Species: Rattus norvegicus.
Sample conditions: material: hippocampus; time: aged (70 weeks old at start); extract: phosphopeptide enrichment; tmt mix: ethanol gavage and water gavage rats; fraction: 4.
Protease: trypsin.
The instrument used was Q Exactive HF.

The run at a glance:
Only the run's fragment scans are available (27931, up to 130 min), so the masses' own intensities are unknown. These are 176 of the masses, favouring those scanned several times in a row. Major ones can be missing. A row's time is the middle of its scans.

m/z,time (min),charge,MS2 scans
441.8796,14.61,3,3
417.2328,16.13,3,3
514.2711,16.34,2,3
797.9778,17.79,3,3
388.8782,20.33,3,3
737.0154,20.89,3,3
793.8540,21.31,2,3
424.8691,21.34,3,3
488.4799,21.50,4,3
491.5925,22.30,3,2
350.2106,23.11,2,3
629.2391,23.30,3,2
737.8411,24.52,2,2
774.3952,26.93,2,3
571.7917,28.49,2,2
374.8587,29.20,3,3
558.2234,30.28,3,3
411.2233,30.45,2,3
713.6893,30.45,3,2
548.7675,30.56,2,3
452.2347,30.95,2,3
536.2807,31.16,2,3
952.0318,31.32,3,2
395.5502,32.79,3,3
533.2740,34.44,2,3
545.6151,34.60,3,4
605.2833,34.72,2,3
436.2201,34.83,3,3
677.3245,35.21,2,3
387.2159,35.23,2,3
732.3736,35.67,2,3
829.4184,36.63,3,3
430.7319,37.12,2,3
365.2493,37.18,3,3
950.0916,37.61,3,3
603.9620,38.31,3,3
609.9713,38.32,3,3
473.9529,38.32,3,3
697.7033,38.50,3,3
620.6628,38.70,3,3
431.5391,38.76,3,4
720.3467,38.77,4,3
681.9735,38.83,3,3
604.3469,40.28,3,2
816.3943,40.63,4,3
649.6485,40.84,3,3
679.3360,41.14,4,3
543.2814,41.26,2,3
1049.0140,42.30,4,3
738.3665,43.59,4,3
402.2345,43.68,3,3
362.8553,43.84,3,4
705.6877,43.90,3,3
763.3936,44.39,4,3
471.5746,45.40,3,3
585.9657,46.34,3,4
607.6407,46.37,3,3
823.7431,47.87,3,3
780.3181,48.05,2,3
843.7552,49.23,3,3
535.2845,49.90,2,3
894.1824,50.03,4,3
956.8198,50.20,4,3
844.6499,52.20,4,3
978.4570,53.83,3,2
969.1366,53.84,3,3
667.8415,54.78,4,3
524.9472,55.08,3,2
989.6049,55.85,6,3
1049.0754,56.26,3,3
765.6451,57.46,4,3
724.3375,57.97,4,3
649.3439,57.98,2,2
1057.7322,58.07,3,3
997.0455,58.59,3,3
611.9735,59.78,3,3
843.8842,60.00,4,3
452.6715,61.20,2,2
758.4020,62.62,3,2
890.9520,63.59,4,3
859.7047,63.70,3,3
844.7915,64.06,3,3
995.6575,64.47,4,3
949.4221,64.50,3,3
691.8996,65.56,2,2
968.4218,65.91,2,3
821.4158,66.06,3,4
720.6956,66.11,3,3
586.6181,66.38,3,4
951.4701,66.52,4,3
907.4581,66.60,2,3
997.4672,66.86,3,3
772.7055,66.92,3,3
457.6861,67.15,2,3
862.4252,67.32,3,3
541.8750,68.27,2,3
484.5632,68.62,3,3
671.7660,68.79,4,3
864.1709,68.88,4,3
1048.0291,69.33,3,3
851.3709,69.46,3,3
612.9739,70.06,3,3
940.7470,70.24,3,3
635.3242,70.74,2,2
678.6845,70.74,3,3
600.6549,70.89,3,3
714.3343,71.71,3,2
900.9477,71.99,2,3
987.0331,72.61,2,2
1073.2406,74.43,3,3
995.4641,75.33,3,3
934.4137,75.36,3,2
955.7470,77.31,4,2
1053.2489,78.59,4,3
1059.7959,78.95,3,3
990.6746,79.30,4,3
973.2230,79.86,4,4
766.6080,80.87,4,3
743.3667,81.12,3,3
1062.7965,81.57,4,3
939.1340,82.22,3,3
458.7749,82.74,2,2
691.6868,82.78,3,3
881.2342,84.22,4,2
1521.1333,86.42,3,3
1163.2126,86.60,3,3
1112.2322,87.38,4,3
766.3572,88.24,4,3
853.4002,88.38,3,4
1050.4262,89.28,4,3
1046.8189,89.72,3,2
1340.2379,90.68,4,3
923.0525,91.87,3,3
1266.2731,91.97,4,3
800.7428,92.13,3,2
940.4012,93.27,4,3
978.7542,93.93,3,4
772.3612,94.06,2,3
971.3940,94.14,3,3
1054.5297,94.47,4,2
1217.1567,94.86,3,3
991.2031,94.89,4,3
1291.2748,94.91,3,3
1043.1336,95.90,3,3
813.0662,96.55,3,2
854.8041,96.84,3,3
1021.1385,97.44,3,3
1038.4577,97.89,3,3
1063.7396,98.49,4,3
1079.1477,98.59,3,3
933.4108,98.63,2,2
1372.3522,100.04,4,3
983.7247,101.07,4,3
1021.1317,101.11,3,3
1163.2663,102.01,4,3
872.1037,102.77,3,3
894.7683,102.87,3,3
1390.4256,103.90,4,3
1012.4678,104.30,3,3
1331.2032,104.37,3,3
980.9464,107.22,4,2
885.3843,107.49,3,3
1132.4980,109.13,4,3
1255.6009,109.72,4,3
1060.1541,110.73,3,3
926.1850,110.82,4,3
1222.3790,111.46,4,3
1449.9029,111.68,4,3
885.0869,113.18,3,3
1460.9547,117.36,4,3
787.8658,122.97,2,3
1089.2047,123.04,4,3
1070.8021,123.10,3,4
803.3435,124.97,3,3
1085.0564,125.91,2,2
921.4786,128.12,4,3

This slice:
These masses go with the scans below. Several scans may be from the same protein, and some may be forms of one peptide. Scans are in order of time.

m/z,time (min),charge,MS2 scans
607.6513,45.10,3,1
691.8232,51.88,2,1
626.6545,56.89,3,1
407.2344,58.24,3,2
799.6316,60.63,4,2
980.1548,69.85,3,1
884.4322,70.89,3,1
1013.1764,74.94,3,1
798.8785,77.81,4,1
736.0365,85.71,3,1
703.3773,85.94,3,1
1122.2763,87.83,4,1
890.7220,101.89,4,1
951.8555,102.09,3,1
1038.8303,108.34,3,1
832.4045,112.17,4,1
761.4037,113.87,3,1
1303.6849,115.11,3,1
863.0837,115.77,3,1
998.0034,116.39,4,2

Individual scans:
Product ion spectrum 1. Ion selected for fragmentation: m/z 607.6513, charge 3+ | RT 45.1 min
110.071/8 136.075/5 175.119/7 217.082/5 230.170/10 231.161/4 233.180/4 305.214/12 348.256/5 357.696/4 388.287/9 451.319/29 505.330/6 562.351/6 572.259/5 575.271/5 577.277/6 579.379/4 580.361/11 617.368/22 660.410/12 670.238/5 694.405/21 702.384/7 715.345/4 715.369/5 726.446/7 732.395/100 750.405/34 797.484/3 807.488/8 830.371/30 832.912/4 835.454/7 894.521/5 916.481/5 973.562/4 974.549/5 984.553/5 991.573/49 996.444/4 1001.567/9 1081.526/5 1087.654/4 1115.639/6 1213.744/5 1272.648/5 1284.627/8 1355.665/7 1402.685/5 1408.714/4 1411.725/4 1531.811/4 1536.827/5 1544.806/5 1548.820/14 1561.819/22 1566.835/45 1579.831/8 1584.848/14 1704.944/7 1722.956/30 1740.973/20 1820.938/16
Interpreted peaks: b4-H3PO4+ = 732.395, y6+ = 991.573, b4+ = 830.371, y1+ = 451.319, b3-H3PO4+ = 617.368, y3+ = 694.405, precursor+ = 1820.938, intact tag = 305.214, y2+ = 580.361, y4+ = 807.488, y2-H2O+ = 562.351, b9-H3PO4+ = 1272.648, b6-H3PO4+ = 916.481, y5+ = 894.521, y6-NH3+ = 974.549, y6-H2O+ = 973.562, b3+ = 715.345, b6-H2O+ = 996.444, b1++ = 231.161
First choice: [TMTpro]-RS[Phospho]SDPSLNEK[TMTpro] (60%) / [TMTpro]-RSS[Phospho]DPSLNEK[TMTpro] (40%)
These differ only in where the modification sits.
From: Phosphatidylinositol-3,5-bisphosphate 3-phosphatase MTMR3 (Mtmr3, Q5PQT2)

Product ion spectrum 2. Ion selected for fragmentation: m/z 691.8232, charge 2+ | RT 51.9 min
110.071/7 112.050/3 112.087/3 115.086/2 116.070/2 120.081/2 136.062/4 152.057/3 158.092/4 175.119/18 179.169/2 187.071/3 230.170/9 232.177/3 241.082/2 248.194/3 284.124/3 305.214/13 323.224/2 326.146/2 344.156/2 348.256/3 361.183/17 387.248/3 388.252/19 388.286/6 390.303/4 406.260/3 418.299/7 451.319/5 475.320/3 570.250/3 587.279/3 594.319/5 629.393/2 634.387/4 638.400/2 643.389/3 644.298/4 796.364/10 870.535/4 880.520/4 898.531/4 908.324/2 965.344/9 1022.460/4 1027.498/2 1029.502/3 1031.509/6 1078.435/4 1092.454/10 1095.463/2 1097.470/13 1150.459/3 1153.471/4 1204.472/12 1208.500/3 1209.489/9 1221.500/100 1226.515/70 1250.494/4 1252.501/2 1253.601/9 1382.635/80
Interpreted peaks: no ion series assigned
First choice: unknown

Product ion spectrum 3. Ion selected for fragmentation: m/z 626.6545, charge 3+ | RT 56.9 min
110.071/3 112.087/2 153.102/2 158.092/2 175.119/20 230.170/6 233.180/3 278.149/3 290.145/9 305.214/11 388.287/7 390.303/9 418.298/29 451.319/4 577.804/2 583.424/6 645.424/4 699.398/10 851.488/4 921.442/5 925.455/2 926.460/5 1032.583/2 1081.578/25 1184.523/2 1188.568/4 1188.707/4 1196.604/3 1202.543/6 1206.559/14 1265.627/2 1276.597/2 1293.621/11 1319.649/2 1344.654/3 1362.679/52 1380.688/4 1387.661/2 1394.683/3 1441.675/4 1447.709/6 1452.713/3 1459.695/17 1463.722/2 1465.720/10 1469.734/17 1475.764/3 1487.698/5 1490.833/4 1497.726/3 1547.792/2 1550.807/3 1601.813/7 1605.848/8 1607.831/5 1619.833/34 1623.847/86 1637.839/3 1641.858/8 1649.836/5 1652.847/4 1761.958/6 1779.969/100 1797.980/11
Interpreted peaks: y9-H3PO4+ = 1362.679, b1+ = 418.298, y6+ = 1081.578, y1+ = 175.119, intact tag = 305.214, b4-H3PO4+ = 699.398, a1+ = 390.303, y2+ = 290.145, b9-H3PO4+ = 1605.848, y4+ = 851.488, b8-H3PO4+ = 1490.833, y7+ = 1196.604, y8-H3PO4+ = 1265.627, imm(R-NH3) = 112.087, y1-NH3+ = 158.092
First choice: [TMTpro]-LPS[Phospho]DTEK[TMTpro]EDR (99%)
From: Reticulon-4 (Rtn4, Q9JK11)

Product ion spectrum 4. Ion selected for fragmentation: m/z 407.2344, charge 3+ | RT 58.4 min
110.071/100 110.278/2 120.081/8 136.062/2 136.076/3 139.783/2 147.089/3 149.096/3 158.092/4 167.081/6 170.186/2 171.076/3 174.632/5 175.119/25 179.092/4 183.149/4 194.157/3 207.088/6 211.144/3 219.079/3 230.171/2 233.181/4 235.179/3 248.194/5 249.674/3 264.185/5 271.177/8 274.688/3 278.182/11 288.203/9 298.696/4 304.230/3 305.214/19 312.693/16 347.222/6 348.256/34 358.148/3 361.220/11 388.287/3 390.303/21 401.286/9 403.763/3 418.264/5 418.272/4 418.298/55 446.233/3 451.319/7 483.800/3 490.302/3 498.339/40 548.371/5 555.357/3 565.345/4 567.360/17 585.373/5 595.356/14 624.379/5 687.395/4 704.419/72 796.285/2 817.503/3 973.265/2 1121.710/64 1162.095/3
Interpreted peaks: imm(H) = 110.071, y6-H3PO4+ = 704.419, b1+ = 418.298, y4+ = 498.339, y1+ = 175.119, a1+ = 390.303, intact tag = 305.214, y5-H3PO4+ = 567.360, b3-H3PO4++ = 312.693, b2++ = 278.182, b4-H3PO4++ = 361.220, y2+ = 288.203, y3+ = 401.286, y2-NH3+ = 271.177, b3-H3PO4+ = 624.379, internal PL-CO = 183.149, y1-NH3+ = 158.092, internal PL = 211.144, b2+ = 555.357, y4++ = 249.674
First choice: [TMTpro]-LHS[Phospho]PLIR (60%) / [TMTpro]-IHS[Phospho]PIIR (30%)
The I/L forms fit the peaks equally well.
From: Spermatid perinuclear RNA-binding protein (Strbp, Q9JKU6)

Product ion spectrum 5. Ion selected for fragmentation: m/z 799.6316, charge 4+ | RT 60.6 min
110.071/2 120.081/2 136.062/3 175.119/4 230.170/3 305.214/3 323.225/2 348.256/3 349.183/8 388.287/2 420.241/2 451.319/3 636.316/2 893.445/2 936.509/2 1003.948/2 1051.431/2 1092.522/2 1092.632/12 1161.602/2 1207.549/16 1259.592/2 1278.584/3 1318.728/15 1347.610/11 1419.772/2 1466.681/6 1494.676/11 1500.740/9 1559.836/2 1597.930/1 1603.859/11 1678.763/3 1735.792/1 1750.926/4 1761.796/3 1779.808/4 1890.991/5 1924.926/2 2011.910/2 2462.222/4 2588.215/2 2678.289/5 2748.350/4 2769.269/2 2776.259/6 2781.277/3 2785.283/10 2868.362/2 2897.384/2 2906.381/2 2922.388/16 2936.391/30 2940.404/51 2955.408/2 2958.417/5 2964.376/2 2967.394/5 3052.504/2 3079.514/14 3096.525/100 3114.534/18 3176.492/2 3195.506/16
Interpreted peaks: b8+ = 1207.549, precursor+ = 3195.506, y9+ = 1318.728, y7+ = 1092.632, b11-H3PO4+ = 1494.676, b10-H3PO4+ = 1347.610, y12+ = 1603.859, y3+ = 349.183, y22+ = 2776.259, y15-H3PO4+ = 1890.991, y22-H3PO4+ = 2678.289, y1+ = 175.119, y20-H3PO4+ = 2462.222, y13+ = 1750.926, b14-H3PO4+ = 1779.808, b13-H3PO4+ = 1678.763, b9+ = 1278.584, intact tag = 305.214, b1+ = 420.241, b3+ = 636.316, y10+ = 1419.772, imm(F) = 120.081, b7+ = 1092.522
First choice: [TMTpro]-DSEGRNEDAS[Phospho]FPSTPEPVK[TMTpro]DSSR (99%)
From: Reticulon-4 (Rtn4, Q9JK11)

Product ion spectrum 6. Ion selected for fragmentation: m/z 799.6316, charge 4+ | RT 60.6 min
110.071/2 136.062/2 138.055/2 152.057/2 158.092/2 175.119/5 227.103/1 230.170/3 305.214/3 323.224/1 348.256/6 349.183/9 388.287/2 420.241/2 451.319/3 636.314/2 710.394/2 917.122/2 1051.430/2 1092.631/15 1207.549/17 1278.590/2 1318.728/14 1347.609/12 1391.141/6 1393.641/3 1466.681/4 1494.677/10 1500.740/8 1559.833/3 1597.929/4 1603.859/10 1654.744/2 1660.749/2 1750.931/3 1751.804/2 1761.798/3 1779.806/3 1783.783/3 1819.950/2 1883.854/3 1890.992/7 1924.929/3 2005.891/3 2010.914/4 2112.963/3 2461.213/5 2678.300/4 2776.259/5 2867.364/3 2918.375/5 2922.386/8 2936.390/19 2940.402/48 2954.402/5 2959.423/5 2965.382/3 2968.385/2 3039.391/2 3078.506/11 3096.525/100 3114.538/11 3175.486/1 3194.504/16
Same precursor as scan 5 and at about the same time. Shared peaks include that scan's b9+, y1+, y3+, y7+, y9+, y12+, y13+ and y22+.
Interpreted peaks: b8+ = 1207.549, y7+ = 1092.631, y9+ = 1318.728, b10-H3PO4+ = 1347.609, b11-H3PO4+ = 1494.677, y12+ = 1603.859, y3+ = 349.183, y15-H3PO4+ = 1890.992, y1+ = 175.119, y22+ = 2776.259, y22-H3PO4+ = 2678.300, y13+ = 1750.931, b16-H3PO4+ = 2005.891, intact tag = 305.214, b14-H3PO4+ = 1779.806, b1+ = 420.241, b3+ = 636.314, b9+ = 1278.590, y10++ = 710.394, y1-NH3+ = 158.092, y14-H3PO4+ = 1819.950
First choice: [TMTpro]-DSEGRNEDAS[Phospho]FPSTPEPVK[TMTpro]DSSR (99%)
From: Reticulon-4 (Rtn4, Q9JK11)

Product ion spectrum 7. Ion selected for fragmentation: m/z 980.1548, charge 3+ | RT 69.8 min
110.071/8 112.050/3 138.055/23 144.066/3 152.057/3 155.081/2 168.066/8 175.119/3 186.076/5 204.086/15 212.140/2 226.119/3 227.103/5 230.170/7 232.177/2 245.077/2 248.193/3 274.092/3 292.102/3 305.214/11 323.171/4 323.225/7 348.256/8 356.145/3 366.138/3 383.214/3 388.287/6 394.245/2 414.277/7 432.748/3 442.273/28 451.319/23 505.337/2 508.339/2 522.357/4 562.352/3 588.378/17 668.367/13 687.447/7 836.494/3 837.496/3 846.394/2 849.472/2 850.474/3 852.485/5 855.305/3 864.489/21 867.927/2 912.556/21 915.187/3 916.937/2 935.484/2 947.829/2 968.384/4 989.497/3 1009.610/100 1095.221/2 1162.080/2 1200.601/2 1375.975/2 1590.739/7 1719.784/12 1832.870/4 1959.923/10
Interpreted peaks: y6+ = 1009.610, b1+ = 442.273, y1+ = 451.319, y5+ = 912.556, b5+ = 864.489, y2+ = 588.378, b3+ = 668.367, intact tag = 305.214, imm(H) = 110.071, a1+ = 414.277, y3+ = 687.447, internal PE = 227.103, internal PPQ = 323.171, b5++ = 432.748, internal PQ = 226.119, a5+ = 836.494, b4++ = 383.214, internal PEE = 356.145, internal ED = 245.077
First choice: [TMTpro]-HPEPVPEEGS[Phospho]EDELPPQVHK[TMTpro] (90%)
From: Autophagy-related protein 9A (Atg9a, Q5FWU3)

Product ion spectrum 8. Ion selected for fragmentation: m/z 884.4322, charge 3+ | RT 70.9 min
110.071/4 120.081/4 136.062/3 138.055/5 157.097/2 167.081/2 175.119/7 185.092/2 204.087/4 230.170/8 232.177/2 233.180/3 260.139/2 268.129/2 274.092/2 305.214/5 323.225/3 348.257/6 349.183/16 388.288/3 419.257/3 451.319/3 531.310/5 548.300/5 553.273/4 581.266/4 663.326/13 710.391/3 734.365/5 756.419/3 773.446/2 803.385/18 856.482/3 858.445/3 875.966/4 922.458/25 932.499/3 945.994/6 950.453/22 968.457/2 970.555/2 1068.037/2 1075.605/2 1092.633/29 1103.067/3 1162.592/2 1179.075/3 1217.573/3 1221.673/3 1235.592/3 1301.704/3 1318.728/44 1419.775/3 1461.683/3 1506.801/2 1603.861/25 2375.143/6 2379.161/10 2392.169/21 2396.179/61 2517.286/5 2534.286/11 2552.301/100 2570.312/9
Against scan 5, the neutral mass is about 544.22 Da lighter. Shared peaks include scan 5's y1+, y3+, y7+, y9+, y10+ and y12+. Shifted by that mass: that scan's b7+ to 548.300 (b2+ here), b8+ to 663.326 (b3+ here), b9+ to 734.365 (b4+ here).
Interpreted peaks: y9+ = 1318.728, y7+ = 1092.633, y12+ = 1603.861, b6-H3PO4+ = 950.453, b5-H3PO4+ = 803.385, y3+ = 349.183, b3+ = 663.326, y1+ = 175.119, y15-H3PO4++ = 945.994, b2+ = 548.300, b4+ = 734.365, intact tag = 305.214, imm(F) = 120.081, y13++ = 875.966, b1+ = 419.257, y10+ = 1419.775, b11-H3PO4+ = 1461.683, y10++ = 710.391, b9-H3PO4+ = 1235.592, y8+ = 1221.673, b15-H3PO4++ = 1103.067, y9-NH3+ = 1301.704, internal PS = 185.092, y11+ = 1506.801, internal PEPVK[TMTpro]D = 970.555, internal PS-CO = 157.097, y17-H3PO4++ = 1068.037, internal PS-H2O = 167.081, y7-NH3+ = 1075.605
First choice: [TMTpro]-NEDAS[Phospho]FPSTPEPVK[TMTpro]DSSR (99%)
From: Reticulon-4 (Rtn4, Q9JK11)

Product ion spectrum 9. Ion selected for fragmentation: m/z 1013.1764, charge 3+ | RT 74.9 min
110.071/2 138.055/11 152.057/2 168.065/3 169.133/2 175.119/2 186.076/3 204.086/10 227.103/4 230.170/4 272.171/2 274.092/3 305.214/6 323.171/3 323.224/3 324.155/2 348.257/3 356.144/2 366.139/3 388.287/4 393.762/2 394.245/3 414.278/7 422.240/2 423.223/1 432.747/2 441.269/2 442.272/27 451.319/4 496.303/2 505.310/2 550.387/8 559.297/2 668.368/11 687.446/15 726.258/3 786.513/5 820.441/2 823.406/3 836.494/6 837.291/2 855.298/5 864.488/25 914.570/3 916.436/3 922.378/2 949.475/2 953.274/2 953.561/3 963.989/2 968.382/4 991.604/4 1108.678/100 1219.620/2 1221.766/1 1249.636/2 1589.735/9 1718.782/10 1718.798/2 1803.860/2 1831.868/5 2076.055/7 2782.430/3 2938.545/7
Relative to scan 7, this peptide measures about 99.06 Da heavier. Recurring here: that scan's b1+, b3+, b5+ and b5++. Shifted by that mass: that scan's y1+ to 550.387 (y2+ here), y2+ to 687.446 (y3+ here), y3+ to 786.513 (y4+ here), y6+ to 1108.678 (y7+ here).
Interpreted peaks: y7+ = 1108.678, b1+ = 442.272, b5+ = 864.488, y3+ = 687.446, b3+ = 668.368, b13-H3PO4+ = 1718.782, b12-H3PO4+ = 1589.735, y2+ = 550.387, a1+ = 414.278, y16-H3PO4+ = 2076.055, intact tag = 305.214, a5+ = 836.494, y4+ = 786.513, b14-H3PO4+ = 1831.868, internal PPQVHK[TMTpro] = 991.604, internal PE = 227.103, internal PPQ = 323.171, b14-H3PO4++ = 916.436, y5+ = 914.570, internal PEP = 324.155, internal PPQVH = 559.297, imm(H) = 110.071, internal PPQV = 422.240, y20-H3PO4++ = 1249.636, internal PEE = 356.144, b8+ = 1219.620, y4++ = 393.762, b5++ = 432.747, y8+ = 1221.766, internal PEPV = 423.223
First choice: [TMTpro]-HPEPVPEEGS[Phospho]EDELPPQVHK[TMTpro]V (99%)
From: Autophagy-related protein 9A (Atg9a, Q5FWU3)

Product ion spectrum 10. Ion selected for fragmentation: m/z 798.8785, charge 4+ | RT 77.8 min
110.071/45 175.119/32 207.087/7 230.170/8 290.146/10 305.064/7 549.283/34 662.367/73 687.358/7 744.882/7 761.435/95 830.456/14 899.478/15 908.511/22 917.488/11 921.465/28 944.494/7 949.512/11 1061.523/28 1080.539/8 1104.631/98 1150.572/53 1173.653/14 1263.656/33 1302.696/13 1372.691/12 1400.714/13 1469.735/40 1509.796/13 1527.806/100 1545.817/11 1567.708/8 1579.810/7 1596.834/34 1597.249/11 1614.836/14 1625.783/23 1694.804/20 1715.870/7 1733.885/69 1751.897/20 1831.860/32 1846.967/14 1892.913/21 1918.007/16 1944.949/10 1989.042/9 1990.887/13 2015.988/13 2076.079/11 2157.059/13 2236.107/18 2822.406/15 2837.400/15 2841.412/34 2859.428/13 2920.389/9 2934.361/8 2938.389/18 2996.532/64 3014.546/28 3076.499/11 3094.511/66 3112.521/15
Interpreted peaks: y11-H3PO4+ = 1527.806, y7+ = 1104.631, b4+ = 761.435, b3+ = 662.367, b8+ = 1150.572, imm(H) = 110.071, b11-H3PO4+ = 1469.735, b2+ = 549.283, b9+ = 1263.656, y13-H3PO4+ = 1831.860, y1+ = 175.119, b5+ = 921.465, b7-H2O+ = 1061.523, y11+ = 1625.783, y5+ = 908.511, y12-H3PO4+ = 1694.804, y8-H3PO4+ = 1173.653, b10+ = 1400.714, b15-H3PO4+ = 1990.887, y9-H3PO4+ = 1302.696, y15-H3PO4+ = 2015.988, y14-H3PO4+ = 1944.949, y2+ = 290.146, b21-H3PO4+ = 2920.389, b11+ = 1567.708, internal HS[Phospho] = 305.064
First choice: [TMTpro]-EDLVC[Carbamidomethyl]SAALHS[Phospho]PQES[Phospho]PVGK[TMTpro]EDR (99%)
From: Reticulon-4 (Rtn4, Q9JK11)

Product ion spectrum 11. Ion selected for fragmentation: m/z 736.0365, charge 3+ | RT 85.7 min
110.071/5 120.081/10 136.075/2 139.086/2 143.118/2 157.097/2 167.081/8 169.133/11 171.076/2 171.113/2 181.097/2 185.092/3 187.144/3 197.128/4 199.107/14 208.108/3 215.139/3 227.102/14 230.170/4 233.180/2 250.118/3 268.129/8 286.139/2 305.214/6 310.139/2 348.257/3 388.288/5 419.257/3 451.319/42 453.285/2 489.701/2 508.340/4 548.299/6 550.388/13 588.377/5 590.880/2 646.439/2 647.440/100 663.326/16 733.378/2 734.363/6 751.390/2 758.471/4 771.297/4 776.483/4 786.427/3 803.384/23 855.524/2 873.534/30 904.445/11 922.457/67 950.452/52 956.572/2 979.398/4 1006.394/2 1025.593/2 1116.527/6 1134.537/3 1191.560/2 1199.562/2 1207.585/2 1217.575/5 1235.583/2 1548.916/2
Compared with scan 8, the neutral mass is about 445.19 Da lighter. The peaks in common include that scan's b1+, b2+, b3+ and b4+. Moved by the same mass: scan 8's y7+ to 647.440 (y3+ here), y8+ to 776.483 (y4+ here), y9+ to 873.534 (y5+ here).
Interpreted peaks: y3+ = 647.440, b6-H3PO4+ = 950.452, y1+ = 451.319, y5+ = 873.534, b5-H3PO4+ = 803.384, b3+ = 663.326, internal TP = 199.107, internal PE = 227.102, y2+ = 550.388, internal PV-CO = 169.133, imm(F) = 120.081, internal PST-H2O = 268.129, internal PS-H2O = 167.081, b4+ = 734.363, intact tag = 305.214, b2+ = 548.299, internal PV = 197.128, y4-H2O+ = 758.471, y4+ = 776.483, b1+ = 419.257, internal PS = 185.092, b8-H3PO4+ = 1134.537, b9-H3PO4+ = 1235.583, internal PS-CO = 157.097, internal TP-CO = 171.113, y6-H2O+ = 956.572, y5-H2O+ = 855.524, internal PST = 286.139, internal TP-H2O = 181.097
First choice: [TMTpro]-NEDAS[Phospho]FPSTPEPVK[TMTpro] (85%) / [TMTpro]-NEDASFPST[Phospho]PEPVK[TMTpro] (10%)
These differ only in where the modification sits.
From: Reticulon-4 (Rtn4, Q9JK11)

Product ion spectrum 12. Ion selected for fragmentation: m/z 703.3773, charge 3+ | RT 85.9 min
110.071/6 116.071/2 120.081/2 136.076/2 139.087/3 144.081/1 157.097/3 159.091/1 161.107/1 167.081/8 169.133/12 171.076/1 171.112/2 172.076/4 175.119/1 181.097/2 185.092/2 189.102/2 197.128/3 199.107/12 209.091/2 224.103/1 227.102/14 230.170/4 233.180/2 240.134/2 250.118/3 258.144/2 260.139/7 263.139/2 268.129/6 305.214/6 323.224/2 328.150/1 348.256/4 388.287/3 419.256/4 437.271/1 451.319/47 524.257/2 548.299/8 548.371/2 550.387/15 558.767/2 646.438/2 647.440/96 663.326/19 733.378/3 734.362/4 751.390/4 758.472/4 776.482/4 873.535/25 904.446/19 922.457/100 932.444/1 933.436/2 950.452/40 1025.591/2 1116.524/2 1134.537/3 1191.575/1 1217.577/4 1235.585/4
Against scan 11, the neutral mass is about 97.98 Da lighter. Recurring here: scan 11's b2+, b3+, b4+, y1+, y2+, y3+, y4+ and y5+.
Interpreted peaks: a6+ = 922.457, y3+ = 647.440, y1+ = 451.319, b6+ = 950.452, y5+ = 873.535, b3+ = 663.326, y2+ = 550.387, internal PE = 227.102, internal TP = 199.107, internal PV-CO = 169.133, internal PS-H2O = 167.081, b2+ = 548.299, intact tag = 305.214, y4-H2O+ = 758.472, b9-H2O+ = 1217.577, y4+ = 776.482, b1+ = 419.256, b4+ = 734.362, b9+ = 1235.585, internal PV = 197.128, b8+ = 1134.537, internal PS-CO = 157.097, b8-H2O+ = 1116.524, internal PE-H2O = 209.091, internal TP-H2O = 181.097, imm(F) = 120.081, internal PS = 185.092, internal TP-CO = 171.112, internal TPE = 328.150, b6-H2O+ = 932.444, y5++ = 437.271
First choice: [TMTpro]-NEDAS[Dehydrated]FPSTPEPVK[TMTpro] (85%) / other (15%)
From: Reticulon-4 (Rtn4, Q9JK11)

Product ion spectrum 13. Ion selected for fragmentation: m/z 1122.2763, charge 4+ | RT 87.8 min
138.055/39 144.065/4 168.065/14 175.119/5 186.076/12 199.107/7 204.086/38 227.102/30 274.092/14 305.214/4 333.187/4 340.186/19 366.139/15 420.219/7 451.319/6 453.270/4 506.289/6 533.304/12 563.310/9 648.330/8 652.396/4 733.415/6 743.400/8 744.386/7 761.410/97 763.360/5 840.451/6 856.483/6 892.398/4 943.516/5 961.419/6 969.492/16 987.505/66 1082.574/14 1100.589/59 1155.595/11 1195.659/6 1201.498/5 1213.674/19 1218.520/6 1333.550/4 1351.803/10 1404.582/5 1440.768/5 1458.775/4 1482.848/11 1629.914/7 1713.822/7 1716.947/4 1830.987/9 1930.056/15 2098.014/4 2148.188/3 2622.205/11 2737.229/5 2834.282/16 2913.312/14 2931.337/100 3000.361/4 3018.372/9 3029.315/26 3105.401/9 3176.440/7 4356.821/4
Interpreted peaks: no ion series assigned
First choice: no peptide assigned

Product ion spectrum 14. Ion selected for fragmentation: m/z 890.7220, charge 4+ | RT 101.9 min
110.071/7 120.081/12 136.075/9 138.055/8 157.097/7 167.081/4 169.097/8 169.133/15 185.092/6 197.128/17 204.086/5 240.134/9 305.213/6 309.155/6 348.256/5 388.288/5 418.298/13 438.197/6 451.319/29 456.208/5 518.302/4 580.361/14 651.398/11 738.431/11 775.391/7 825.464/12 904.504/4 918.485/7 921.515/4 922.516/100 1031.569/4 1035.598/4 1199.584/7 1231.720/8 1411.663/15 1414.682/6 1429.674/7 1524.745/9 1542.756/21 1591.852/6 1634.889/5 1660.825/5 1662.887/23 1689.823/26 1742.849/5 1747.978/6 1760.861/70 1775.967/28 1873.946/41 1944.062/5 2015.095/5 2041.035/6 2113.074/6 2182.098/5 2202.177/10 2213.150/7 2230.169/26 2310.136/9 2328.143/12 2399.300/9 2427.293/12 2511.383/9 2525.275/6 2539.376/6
Interpreted peaks: y6+ = 922.516, b13+ = 1760.861, b14+ = 1873.946, y1+ = 451.319, b14-H3PO4+ = 1775.967, b12+ = 1689.823, b13-H3PO4+ = 1662.887, b11+ = 1542.756, internal PV = 197.128, internal PV-CO = 169.133, b10-H2O+ = 1411.663, y2+ = 580.361, b21-H3PO4+ = 2427.293, imm(F) = 120.081, y5+ = 825.464, y3+ = 651.398, y4+ = 738.431, b11-H2O+ = 1524.745, internal PAA = 240.134, y9+ = 1231.720, internal PA = 169.097, b8+ = 1199.584, internal PS-CO = 157.097, b10+ = 1429.674, b17+ = 2113.074, b12-H3PO4+ = 1591.852, intact tag = 305.213, b21+ = 2525.275, internal PS = 185.092, internal PAASE = 456.208, b16-H3PO4+ = 1944.062, b13-H2O+ = 1742.849, b17-H3PO4+ = 2015.095, b18-H2O+ = 2182.098, y6-H2O+ = 904.504, y7+ = 1035.598, internal PS-H2O = 167.081, y7++ = 518.302
First choice: [TMTpro]-RRGSGS[Phospho]VDETLFALPAASEPVIPSSAEK[TMTpro] (70%) / [TMTpro]-RRGS[Phospho]GSVDETLFALPAASEPVIPSSAEK[TMTpro] (25%)
These differ only in where the modification sits.
From: Reticulon-4 (Rtn4, Q9JK11)

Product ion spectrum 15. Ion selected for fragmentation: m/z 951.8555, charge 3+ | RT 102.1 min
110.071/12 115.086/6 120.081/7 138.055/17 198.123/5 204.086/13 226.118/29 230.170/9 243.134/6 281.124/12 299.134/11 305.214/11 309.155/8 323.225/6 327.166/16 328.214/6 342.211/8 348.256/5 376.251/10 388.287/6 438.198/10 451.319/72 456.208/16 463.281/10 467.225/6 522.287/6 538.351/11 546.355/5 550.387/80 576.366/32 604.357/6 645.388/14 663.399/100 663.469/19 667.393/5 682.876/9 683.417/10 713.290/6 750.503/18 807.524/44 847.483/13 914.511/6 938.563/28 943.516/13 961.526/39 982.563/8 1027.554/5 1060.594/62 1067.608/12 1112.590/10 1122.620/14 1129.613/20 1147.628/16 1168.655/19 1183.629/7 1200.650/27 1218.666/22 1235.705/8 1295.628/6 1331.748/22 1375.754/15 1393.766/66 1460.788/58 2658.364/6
Interpreted peaks: b4+ = 663.399, y2+ = 550.387, y1+ = 451.319, y10+ = 1393.766, b8+ = 1060.594, b12+ = 1460.788, y5+ = 807.524, b7+ = 961.526, b3+ = 576.366, internal PQ = 226.118, y6+ = 938.563, b10-H2O+ = 1200.650, b11+ = 1331.748, b10+ = 1218.666, b9-H2O+ = 1129.613, y3+ = 663.469, y8+ = 1168.655, y4+ = 750.503, internal EPQT = 456.208, b9+ = 1147.628, internal PQT = 327.166, y10-H2O+ = 1375.754, b4-H2O+ = 645.388, b7-H2O+ = 943.516, b6+ = 847.483, y7+ = 1067.608, internal PSN-H2O = 281.124, internal PSN = 299.134, intact tag = 305.214, b2+ = 463.281, b1+ = 376.251, internal PQT-H2O = 309.155, internal LE = 243.134, internal PQ-CO = 198.123, a1+ = 348.256
First choice: [TMTpro]-ASISPSNVSALEPQTEMGSIVK[TMTpro] (99%)
From: Reticulon-4 (Rtn4, Q9JK11)

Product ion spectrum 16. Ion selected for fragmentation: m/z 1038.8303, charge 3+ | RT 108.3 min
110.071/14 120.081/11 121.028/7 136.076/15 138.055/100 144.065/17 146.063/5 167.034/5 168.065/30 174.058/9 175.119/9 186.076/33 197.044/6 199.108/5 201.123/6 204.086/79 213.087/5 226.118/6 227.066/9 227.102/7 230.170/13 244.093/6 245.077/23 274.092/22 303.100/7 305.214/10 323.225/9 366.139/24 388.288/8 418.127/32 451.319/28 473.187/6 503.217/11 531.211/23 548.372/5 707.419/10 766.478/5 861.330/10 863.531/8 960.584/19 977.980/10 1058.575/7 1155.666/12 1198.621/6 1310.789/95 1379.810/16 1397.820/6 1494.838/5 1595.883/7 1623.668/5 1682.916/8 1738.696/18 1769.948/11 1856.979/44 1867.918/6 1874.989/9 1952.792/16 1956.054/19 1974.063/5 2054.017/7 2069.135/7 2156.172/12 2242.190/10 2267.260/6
Interpreted peaks: y9+ = 1310.789, y15-H3PO4+ = 1856.979, b3+ = 418.127, y1+ = 451.319, internal ED = 245.077, b4+ = 531.211, y6+ = 960.584, y16-H3PO4+ = 1956.054, y10-H3PO4+ = 1379.810, y18-H3PO4+ = 2156.172, imm(F) = 120.081, y14-H3PO4+ = 1769.948, a4+ = 503.217, y15++ = 977.980, intact tag = 305.214, b7+ = 861.330, b1+ = 174.058, internal ED-H2O = 227.066, y5+ = 863.531, y13-H3PO4+ = 1682.916, y17-H3PO4+ = 2069.135, y16+ = 2054.017, b2+ = 303.100, y12-H3PO4+ = 1595.883, y14+ = 1867.918, internal SL = 201.123, internal DQ = 244.093, internal EDID = 473.187, a1+ = 146.063, y11-H3PO4+ = 1494.838, y4+ = 766.478
First choice: [Acetyl]-MEDIDQSSLVSSSTDS[Phospho]PPRPPPAFK[TMTpro] (90%) / [Acetyl]-MEDIDQSSLVSSST[Phospho]DSPPRPPPAFK[TMTpro] (5%)
These differ only in where the modification sits.
From: Reticulon-4 (Rtn4, Q9JK11)

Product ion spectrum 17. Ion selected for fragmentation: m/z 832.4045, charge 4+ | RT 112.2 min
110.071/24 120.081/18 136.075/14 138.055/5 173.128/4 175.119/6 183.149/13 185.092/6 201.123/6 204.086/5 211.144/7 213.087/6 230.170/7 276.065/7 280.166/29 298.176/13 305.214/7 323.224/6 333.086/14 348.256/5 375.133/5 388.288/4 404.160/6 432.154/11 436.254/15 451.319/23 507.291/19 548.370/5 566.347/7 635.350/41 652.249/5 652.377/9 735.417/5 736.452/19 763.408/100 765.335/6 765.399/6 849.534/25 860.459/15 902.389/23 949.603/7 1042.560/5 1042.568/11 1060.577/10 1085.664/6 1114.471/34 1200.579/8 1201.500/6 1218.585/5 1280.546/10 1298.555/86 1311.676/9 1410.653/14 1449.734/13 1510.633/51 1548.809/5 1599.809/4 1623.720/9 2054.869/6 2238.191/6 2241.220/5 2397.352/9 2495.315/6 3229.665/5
Interpreted peaks: b4+ = 763.408, y10+ = 1298.555, y12+ = 1510.633, b3+ = 635.350, y8+ = 1114.471, internal PLS-H2O = 280.166, imm(H) = 110.071, y6+ = 902.389, b2+ = 507.291, imm(F) = 120.081, b5+ = 860.459, b1+ = 436.254, internal GC[Carbamidomethyl]D = 333.086, y24++ = 1410.653, imm(Y) = 136.075, internal PL-CO = 183.149, internal PLS = 298.176, internal VGC[Carbamidomethyl]D = 432.154, b7-H2O+ = 1042.568, y10-H2O+ = 1280.546, b7+ = 1060.577, y13+ = 1623.720, internal PL = 211.144, internal C[Carbamidomethyl]D = 276.065, intact tag = 305.214, y5+ = 765.335, internal PS = 185.092, internal LS = 201.123, y1+ = 175.119, internal PD = 213.087, y9+ = 1201.500, y17+ = 2054.869, internal C[Carbamidomethyl]DV = 375.133, a4+ = 735.417, y4+ = 652.249, internal LS-CO = 173.128
First choice: [TMTpro]-MAQQPLSLVGC[Carbamidomethyl]DVLPDPSPDHLY[Phospho]SFR (99%)
From: Actin filament-associated protein 1-like 2 (Afap1l2, A0A8I5ZSJ9)

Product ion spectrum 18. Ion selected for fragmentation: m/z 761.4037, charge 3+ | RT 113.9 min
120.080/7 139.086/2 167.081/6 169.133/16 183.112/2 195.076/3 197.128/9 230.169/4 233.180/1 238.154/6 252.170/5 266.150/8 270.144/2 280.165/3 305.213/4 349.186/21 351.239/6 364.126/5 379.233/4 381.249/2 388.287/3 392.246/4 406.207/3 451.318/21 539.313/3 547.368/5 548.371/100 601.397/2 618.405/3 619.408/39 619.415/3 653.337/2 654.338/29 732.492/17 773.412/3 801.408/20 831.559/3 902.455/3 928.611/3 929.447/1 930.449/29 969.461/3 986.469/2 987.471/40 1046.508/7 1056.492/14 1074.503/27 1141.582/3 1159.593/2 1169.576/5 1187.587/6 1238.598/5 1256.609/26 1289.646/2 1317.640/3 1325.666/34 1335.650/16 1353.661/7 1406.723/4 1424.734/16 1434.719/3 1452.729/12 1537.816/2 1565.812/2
Interpreted peaks: y2+ = 548.371, b6+ = 987.471, y3+ = 619.408, b5+ = 930.449, b3+ = 654.338, b7+ = 1074.503, b9-H3PO4+ = 1256.609, y1+ = 451.318, b4+ = 801.408, y4+ = 732.492, internal PV-CO = 169.133, b7-H2O+ = 1056.492, b11-H3PO4+ = 1452.729, internal PV = 197.128, imm(F) = 120.080, a7+ = 1046.508, b10-H3PO4+ = 1353.661, b8+ = 1187.587, internal S[Phospho]PV = 364.126, b8-H2O+ = 1169.576, b1+ = 392.246, intact tag = 305.213, a5+ = 902.455, b2+ = 539.313, y5+ = 831.559, a4+ = 773.412, y6+ = 928.611, b6-H2O+ = 969.461, y3-H2O+ = 601.397, b12-H3PO4+ = 1565.812, a8+ = 1159.593, internal PVIA = 381.249
First choice: [TMTpro]-SFDFEGSLS[Phospho]PVIAPK[TMTpro] (99%)
From: Anaphase-promoting complex subunit 1 (Anapc1, A6HQ36)

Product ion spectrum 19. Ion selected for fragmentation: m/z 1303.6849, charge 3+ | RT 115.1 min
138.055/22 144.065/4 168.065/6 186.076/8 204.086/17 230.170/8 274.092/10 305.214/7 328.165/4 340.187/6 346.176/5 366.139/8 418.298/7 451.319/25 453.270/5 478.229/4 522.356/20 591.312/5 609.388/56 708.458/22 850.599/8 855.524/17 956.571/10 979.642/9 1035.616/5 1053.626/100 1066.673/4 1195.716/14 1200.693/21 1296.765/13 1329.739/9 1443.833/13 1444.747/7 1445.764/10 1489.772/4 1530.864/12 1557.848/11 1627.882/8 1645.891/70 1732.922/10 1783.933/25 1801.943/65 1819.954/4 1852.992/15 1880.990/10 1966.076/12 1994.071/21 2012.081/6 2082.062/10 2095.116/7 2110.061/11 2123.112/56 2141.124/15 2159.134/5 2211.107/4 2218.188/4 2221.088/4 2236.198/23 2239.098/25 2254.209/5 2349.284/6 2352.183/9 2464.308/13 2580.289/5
Interpreted peaks: y7+ = 1053.626, b9+ = 1645.891, b11-H3PO4+ = 1801.943, y3+ = 609.388, y1+ = 451.319, b14+ = 2239.098, y4+ = 708.458, y8+ = 1200.693, y2+ = 522.356, y5+ = 855.524, b14-H3PO4+ = 2141.124, b5+ = 1195.716, b7+ = 1443.833, b6+ = 1296.765, b8+ = 1530.864, y11+ = 1557.848, b13+ = 2110.061, a13+ = 2082.062, b10+ = 1732.922, y6+ = 956.571, y9+ = 1329.739, b15+ = 2352.183, b3+ = 979.642, b2+ = 850.599, b9-H2O+ = 1627.882, b1+ = 418.298, intact tag = 305.214, internal PIE = 340.187, b13-H3PO4+ = 2012.081, internal FPT = 346.176, b15-H3PO4+ = 2254.209, y7-H2O+ = 1035.616, internal PIEI = 453.270, b17+ = 2580.289, b14-H2O+ = 2221.088, b4+ = 1066.673, internal FPT-H2O = 328.165, a14+ = 2211.107
First choice: [TMTpro]-IK[TMTpro]ESETFSDSS[Phospho]PIEIIDEFPTFVSAK[TMTpro] (98%)
From: Reticulon-4 (Rtn4, Q9JK11)

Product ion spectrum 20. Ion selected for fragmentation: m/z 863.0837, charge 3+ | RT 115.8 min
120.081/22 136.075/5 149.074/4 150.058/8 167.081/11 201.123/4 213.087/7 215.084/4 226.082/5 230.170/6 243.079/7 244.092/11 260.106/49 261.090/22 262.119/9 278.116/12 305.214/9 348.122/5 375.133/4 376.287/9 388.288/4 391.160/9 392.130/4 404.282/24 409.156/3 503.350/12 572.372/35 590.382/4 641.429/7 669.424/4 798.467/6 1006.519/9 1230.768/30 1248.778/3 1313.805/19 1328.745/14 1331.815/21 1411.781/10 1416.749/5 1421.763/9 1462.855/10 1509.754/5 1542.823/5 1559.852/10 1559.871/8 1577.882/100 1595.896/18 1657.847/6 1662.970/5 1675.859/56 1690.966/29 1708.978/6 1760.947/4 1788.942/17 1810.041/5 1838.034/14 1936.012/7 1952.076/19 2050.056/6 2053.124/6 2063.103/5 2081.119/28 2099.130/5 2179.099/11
Interpreted peaks: b9-H3PO4+ = 1577.882, b9+ = 1675.859, y2-H2O+ = 260.106, b3-H3PO4+ = 572.372, b6-H3PO4+ = 1230.768, b10-H3PO4+ = 1690.966, b13-H3PO4+ = 2081.119, b1+ = 404.282, y2-NH3+ = 261.090, imm(F) = 120.081, b7-H3PO4+ = 1331.815, b12-H3PO4+ = 1952.076, b10+ = 1788.942, b6+ = 1328.745, b11-H3PO4+ = 1838.034, y2+ = 278.116, b2+ = 503.350, internal NE = 244.092, b13+ = 2179.099, b8-H3PO4+ = 1462.855, b7-H2O+ = 1411.781, internal FN = 262.119, internal FNE = 391.160, a1+ = 376.287, internal PEK[TMTpro]TMD = 1006.519, intact tag = 305.214, y1+ = 150.058, b11+ = 1936.012, b9-H2O+ = 1657.847, b12+ = 2050.056, b5-H3PO4+ = 798.467, internal TMD = 348.122, internal NE-H2O = 226.082, b8-H2O+ = 1542.823, internal NEM = 375.133, b4-H3PO4+ = 669.424, a10+ = 1760.947, y3-NH3+ = 392.130, y3+ = 409.156
First choice: [TMTpro]-VVS[Phospho]PEK[TMTpro]TMDIFNEMQM (99%)
From: Reticulon-4 (Rtn4, Q9JK11)

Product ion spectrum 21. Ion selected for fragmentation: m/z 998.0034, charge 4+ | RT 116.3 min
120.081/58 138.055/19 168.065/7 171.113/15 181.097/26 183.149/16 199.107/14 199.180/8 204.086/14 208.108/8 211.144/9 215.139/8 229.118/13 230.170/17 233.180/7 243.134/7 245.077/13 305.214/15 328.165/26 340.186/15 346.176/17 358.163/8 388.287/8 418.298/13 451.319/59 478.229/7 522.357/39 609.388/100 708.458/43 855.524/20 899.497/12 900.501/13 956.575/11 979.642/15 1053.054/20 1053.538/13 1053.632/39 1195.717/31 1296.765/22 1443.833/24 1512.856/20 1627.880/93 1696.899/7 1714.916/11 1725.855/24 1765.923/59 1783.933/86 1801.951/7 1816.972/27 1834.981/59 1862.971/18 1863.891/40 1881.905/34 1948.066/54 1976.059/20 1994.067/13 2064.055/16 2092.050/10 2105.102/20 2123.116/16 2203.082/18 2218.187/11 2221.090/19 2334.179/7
Relative to scan 19, the neutral mass is about 79.95 Da heavier. Recurring here: that scan's b7+, y1+, y2+, y3+, y4+, y5+, y6+ and y7+. Moved by the same mass: scan 19's b9+ to 1725.855.
Interpreted peaks: y3+ = 609.388, b9-H3PO4+ = 1627.880, y1+ = 451.319, imm(F) = 120.081, y4+ = 708.458, y2+ = 522.357, y7+ = 1053.632, b11-H3PO4+ = 1881.905, b5+ = 1195.717, internal PT-H2O = 181.097, internal FPT-H2O = 328.165, b9+ = 1725.855, b7+ = 1443.833, b6+ = 1296.765, y5+ = 855.524, b8-H3PO4+ = 1512.856, b14-H3PO4+ = 2221.090, internal FPT = 346.176, internal PI-CO = 183.149, internal PT-CO = 171.113, intact tag = 305.214, b3+ = 979.642, internal PIE = 340.186, internal PT = 199.107, b1+ = 418.298, internal DE = 245.077, internal ID = 229.118, y6+ = 956.575, b10-H3PO4+ = 1714.916, b13-H3PO4+ = 2092.050, internal PI = 211.144, internal IE-CO = 215.139, internal IDE = 358.163, internal IE = 243.134, b15-H3PO4+ = 2334.179
First choice: [TMTpro]-IK[TMTpro]ESETFS[Phospho]DSS[Phospho]PIEIIDEFPTFVSAK[TMTpro] (80%) / [TMTpro]-IK[TMTpro]ESETFSDS[Phospho]S[Phospho]PIEIIDEFPTFVSAK[TMTpro] (15%)
These differ only in where the modification sits.
From: Reticulon-4 (Rtn4, Q9JK11)

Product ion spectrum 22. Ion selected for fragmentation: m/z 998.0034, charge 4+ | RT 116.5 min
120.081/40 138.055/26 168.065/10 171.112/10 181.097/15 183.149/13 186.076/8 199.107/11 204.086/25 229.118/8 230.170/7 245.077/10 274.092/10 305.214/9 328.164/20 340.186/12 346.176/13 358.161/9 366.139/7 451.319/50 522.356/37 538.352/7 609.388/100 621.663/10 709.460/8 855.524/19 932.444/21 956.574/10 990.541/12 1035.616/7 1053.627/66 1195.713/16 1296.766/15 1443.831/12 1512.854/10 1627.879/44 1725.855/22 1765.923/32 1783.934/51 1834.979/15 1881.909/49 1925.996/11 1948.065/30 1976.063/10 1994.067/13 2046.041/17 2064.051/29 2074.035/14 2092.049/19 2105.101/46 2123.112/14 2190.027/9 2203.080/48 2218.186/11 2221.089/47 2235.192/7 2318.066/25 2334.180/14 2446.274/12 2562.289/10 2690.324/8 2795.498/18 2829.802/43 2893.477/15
Against scan 19, this peptide measures about 79.95 Da heavier. The peaks in common include that scan's b6+, b7+, y1+, y2+, y3+, y5+, y6+ and y7+. Moved by the same mass: that scan's b9+ to 1725.855, b13+ to 2190.027.
Interpreted peaks: y3+ = 609.388, y7+ = 1053.627, y1+ = 451.319, b11-H3PO4+ = 1881.909, b14-H3PO4+ = 2221.089, b9-H3PO4+ = 1627.879, imm(F) = 120.081, y2+ = 522.356, b9+ = 1725.855, internal FPT-H2O = 328.164, b13-H3PO4+ = 2092.049, y5+ = 855.524, b5+ = 1195.713, b6+ = 1296.766, internal PT-H2O = 181.097, b15-H3PO4+ = 2334.180, internal FPT = 346.176, internal PIE = 340.186, b7+ = 1443.831, internal PT = 199.107, y6+ = 956.574, b8-H3PO4+ = 1512.854, b17-H3PO4+ = 2562.289, internal PT-CO = 171.112, internal DE = 245.077, intact tag = 305.214, b13+ = 2190.027, internal IDE = 358.161, internal ID = 229.118, y7-H2O+ = 1035.616
First choice: [TMTpro]-IK[TMTpro]ESETFS[Phospho]DSS[Phospho]PIEIIDEFPTFVSAK[TMTpro] (70%) / [TMTpro]-IK[TMTpro]ESETFS[Phospho]DS[Phospho]SPIEIIDEFPTFVSAK[TMTpro] (20%) / [TMTpro]-IK[TMTpro]ESETFSDS[Phospho]S[Phospho]PIEIIDEFPTFVSAK[TMTpro] (10%)
These differ only in where the modification sits.
From: Reticulon-4 (Rtn4, Q9JK11)

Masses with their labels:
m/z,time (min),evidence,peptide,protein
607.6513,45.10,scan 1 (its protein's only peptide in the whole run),[TMTpro]-RS[Phospho]SDPSLNEK[TMTpro] (site uncertain),Mtmr3 (rests on one peptide)
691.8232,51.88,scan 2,unlabelled,-
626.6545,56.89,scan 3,[TMTpro]-LPS[Phospho]DTEK[TMTpro]EDR,Rtn4
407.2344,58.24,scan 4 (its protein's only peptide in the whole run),[TMTpro]-LHS[Phospho]PLIR (I or L uncertain),Strbp (rests on one peptide)
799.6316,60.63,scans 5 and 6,[TMTpro]-DSEGRNEDAS[Phospho]FPSTPEPVK[TMTpro]DSSR,Rtn4
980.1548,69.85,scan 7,[TMTpro]-HPEPVPEEGS[Phospho]EDELPPQVHK[TMTpro],Atg9a
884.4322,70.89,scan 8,[TMTpro]-NEDAS[Phospho]FPSTPEPVK[TMTpro]DSSR,Rtn4
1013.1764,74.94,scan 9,[TMTpro]-HPEPVPEEGS[Phospho]EDELPPQVHK[TMTpro]V,Atg9a
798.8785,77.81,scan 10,[TMTpro]-EDLVC[Carbamidomethyl]SAALHS[Phospho]PQES[Phospho]PVGK[TMTpro]EDR,Rtn4
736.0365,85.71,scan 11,[TMTpro]-NEDAS[Phospho]FPSTPEPVK[TMTpro] (site uncertain),Rtn4
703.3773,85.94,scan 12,[TMTpro]-NEDAS[Dehydrated]FPSTPEPVK[TMTpro],Rtn4
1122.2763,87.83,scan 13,unlabelled,-
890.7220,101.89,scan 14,[TMTpro]-RRGSGS[Phospho]VDETLFALPAASEPVIPSSAEK[TMTpro] (site uncertain),Rtn4
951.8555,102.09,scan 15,[TMTpro]-ASISPSNVSALEPQTEMGSIVK[TMTpro],Rtn4
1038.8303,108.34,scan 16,[Acetyl]-MEDIDQSSLVSSSTDS[Phospho]PPRPPPAFK[TMTpro] (site uncertain),Rtn4
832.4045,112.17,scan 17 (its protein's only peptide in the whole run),[TMTpro]-MAQQPLSLVGC[Carbamidomethyl]DVLPDPSPDHLY[Phospho]SFR,Afap1l2 (rests on one peptide)
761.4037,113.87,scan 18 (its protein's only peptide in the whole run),[TMTpro]-SFDFEGSLS[Phospho]PVIAPK[TMTpro],Anapc1 (rests on one peptide)
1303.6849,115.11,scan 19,[TMTpro]-IK[TMTpro]ESETFSDSS[Phospho]PIEIIDEFPTFVSAK[TMTpro],Rtn4
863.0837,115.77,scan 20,[TMTpro]-VVS[Phospho]PEK[TMTpro]TMDIFNEMQM,Rtn4
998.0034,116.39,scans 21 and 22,[TMTpro]-IK[TMTpro]ESETFS[Phospho]DSS[Phospho]PIEIIDEFPTFVSAK[TMTpro] (site uncertain),Rtn4

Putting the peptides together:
- Scans 3, 5, 6, 8, 10, 11, 12, 14, 15, 16, 19, 20, 21 and 22: 10 peptides of Reticulon-4 (Rtn4, Q9JK11). These scans cover residues 1-25, 166-193, 319-356, 416-438, 827-852, 919-940 and 952-961 of its 1163 residues.
- Scans 7 and 9: 2 peptides of Autophagy-related protein 9A (Atg9a, Q5FWU3). These scans cover residues 819-839 of its 839 residues.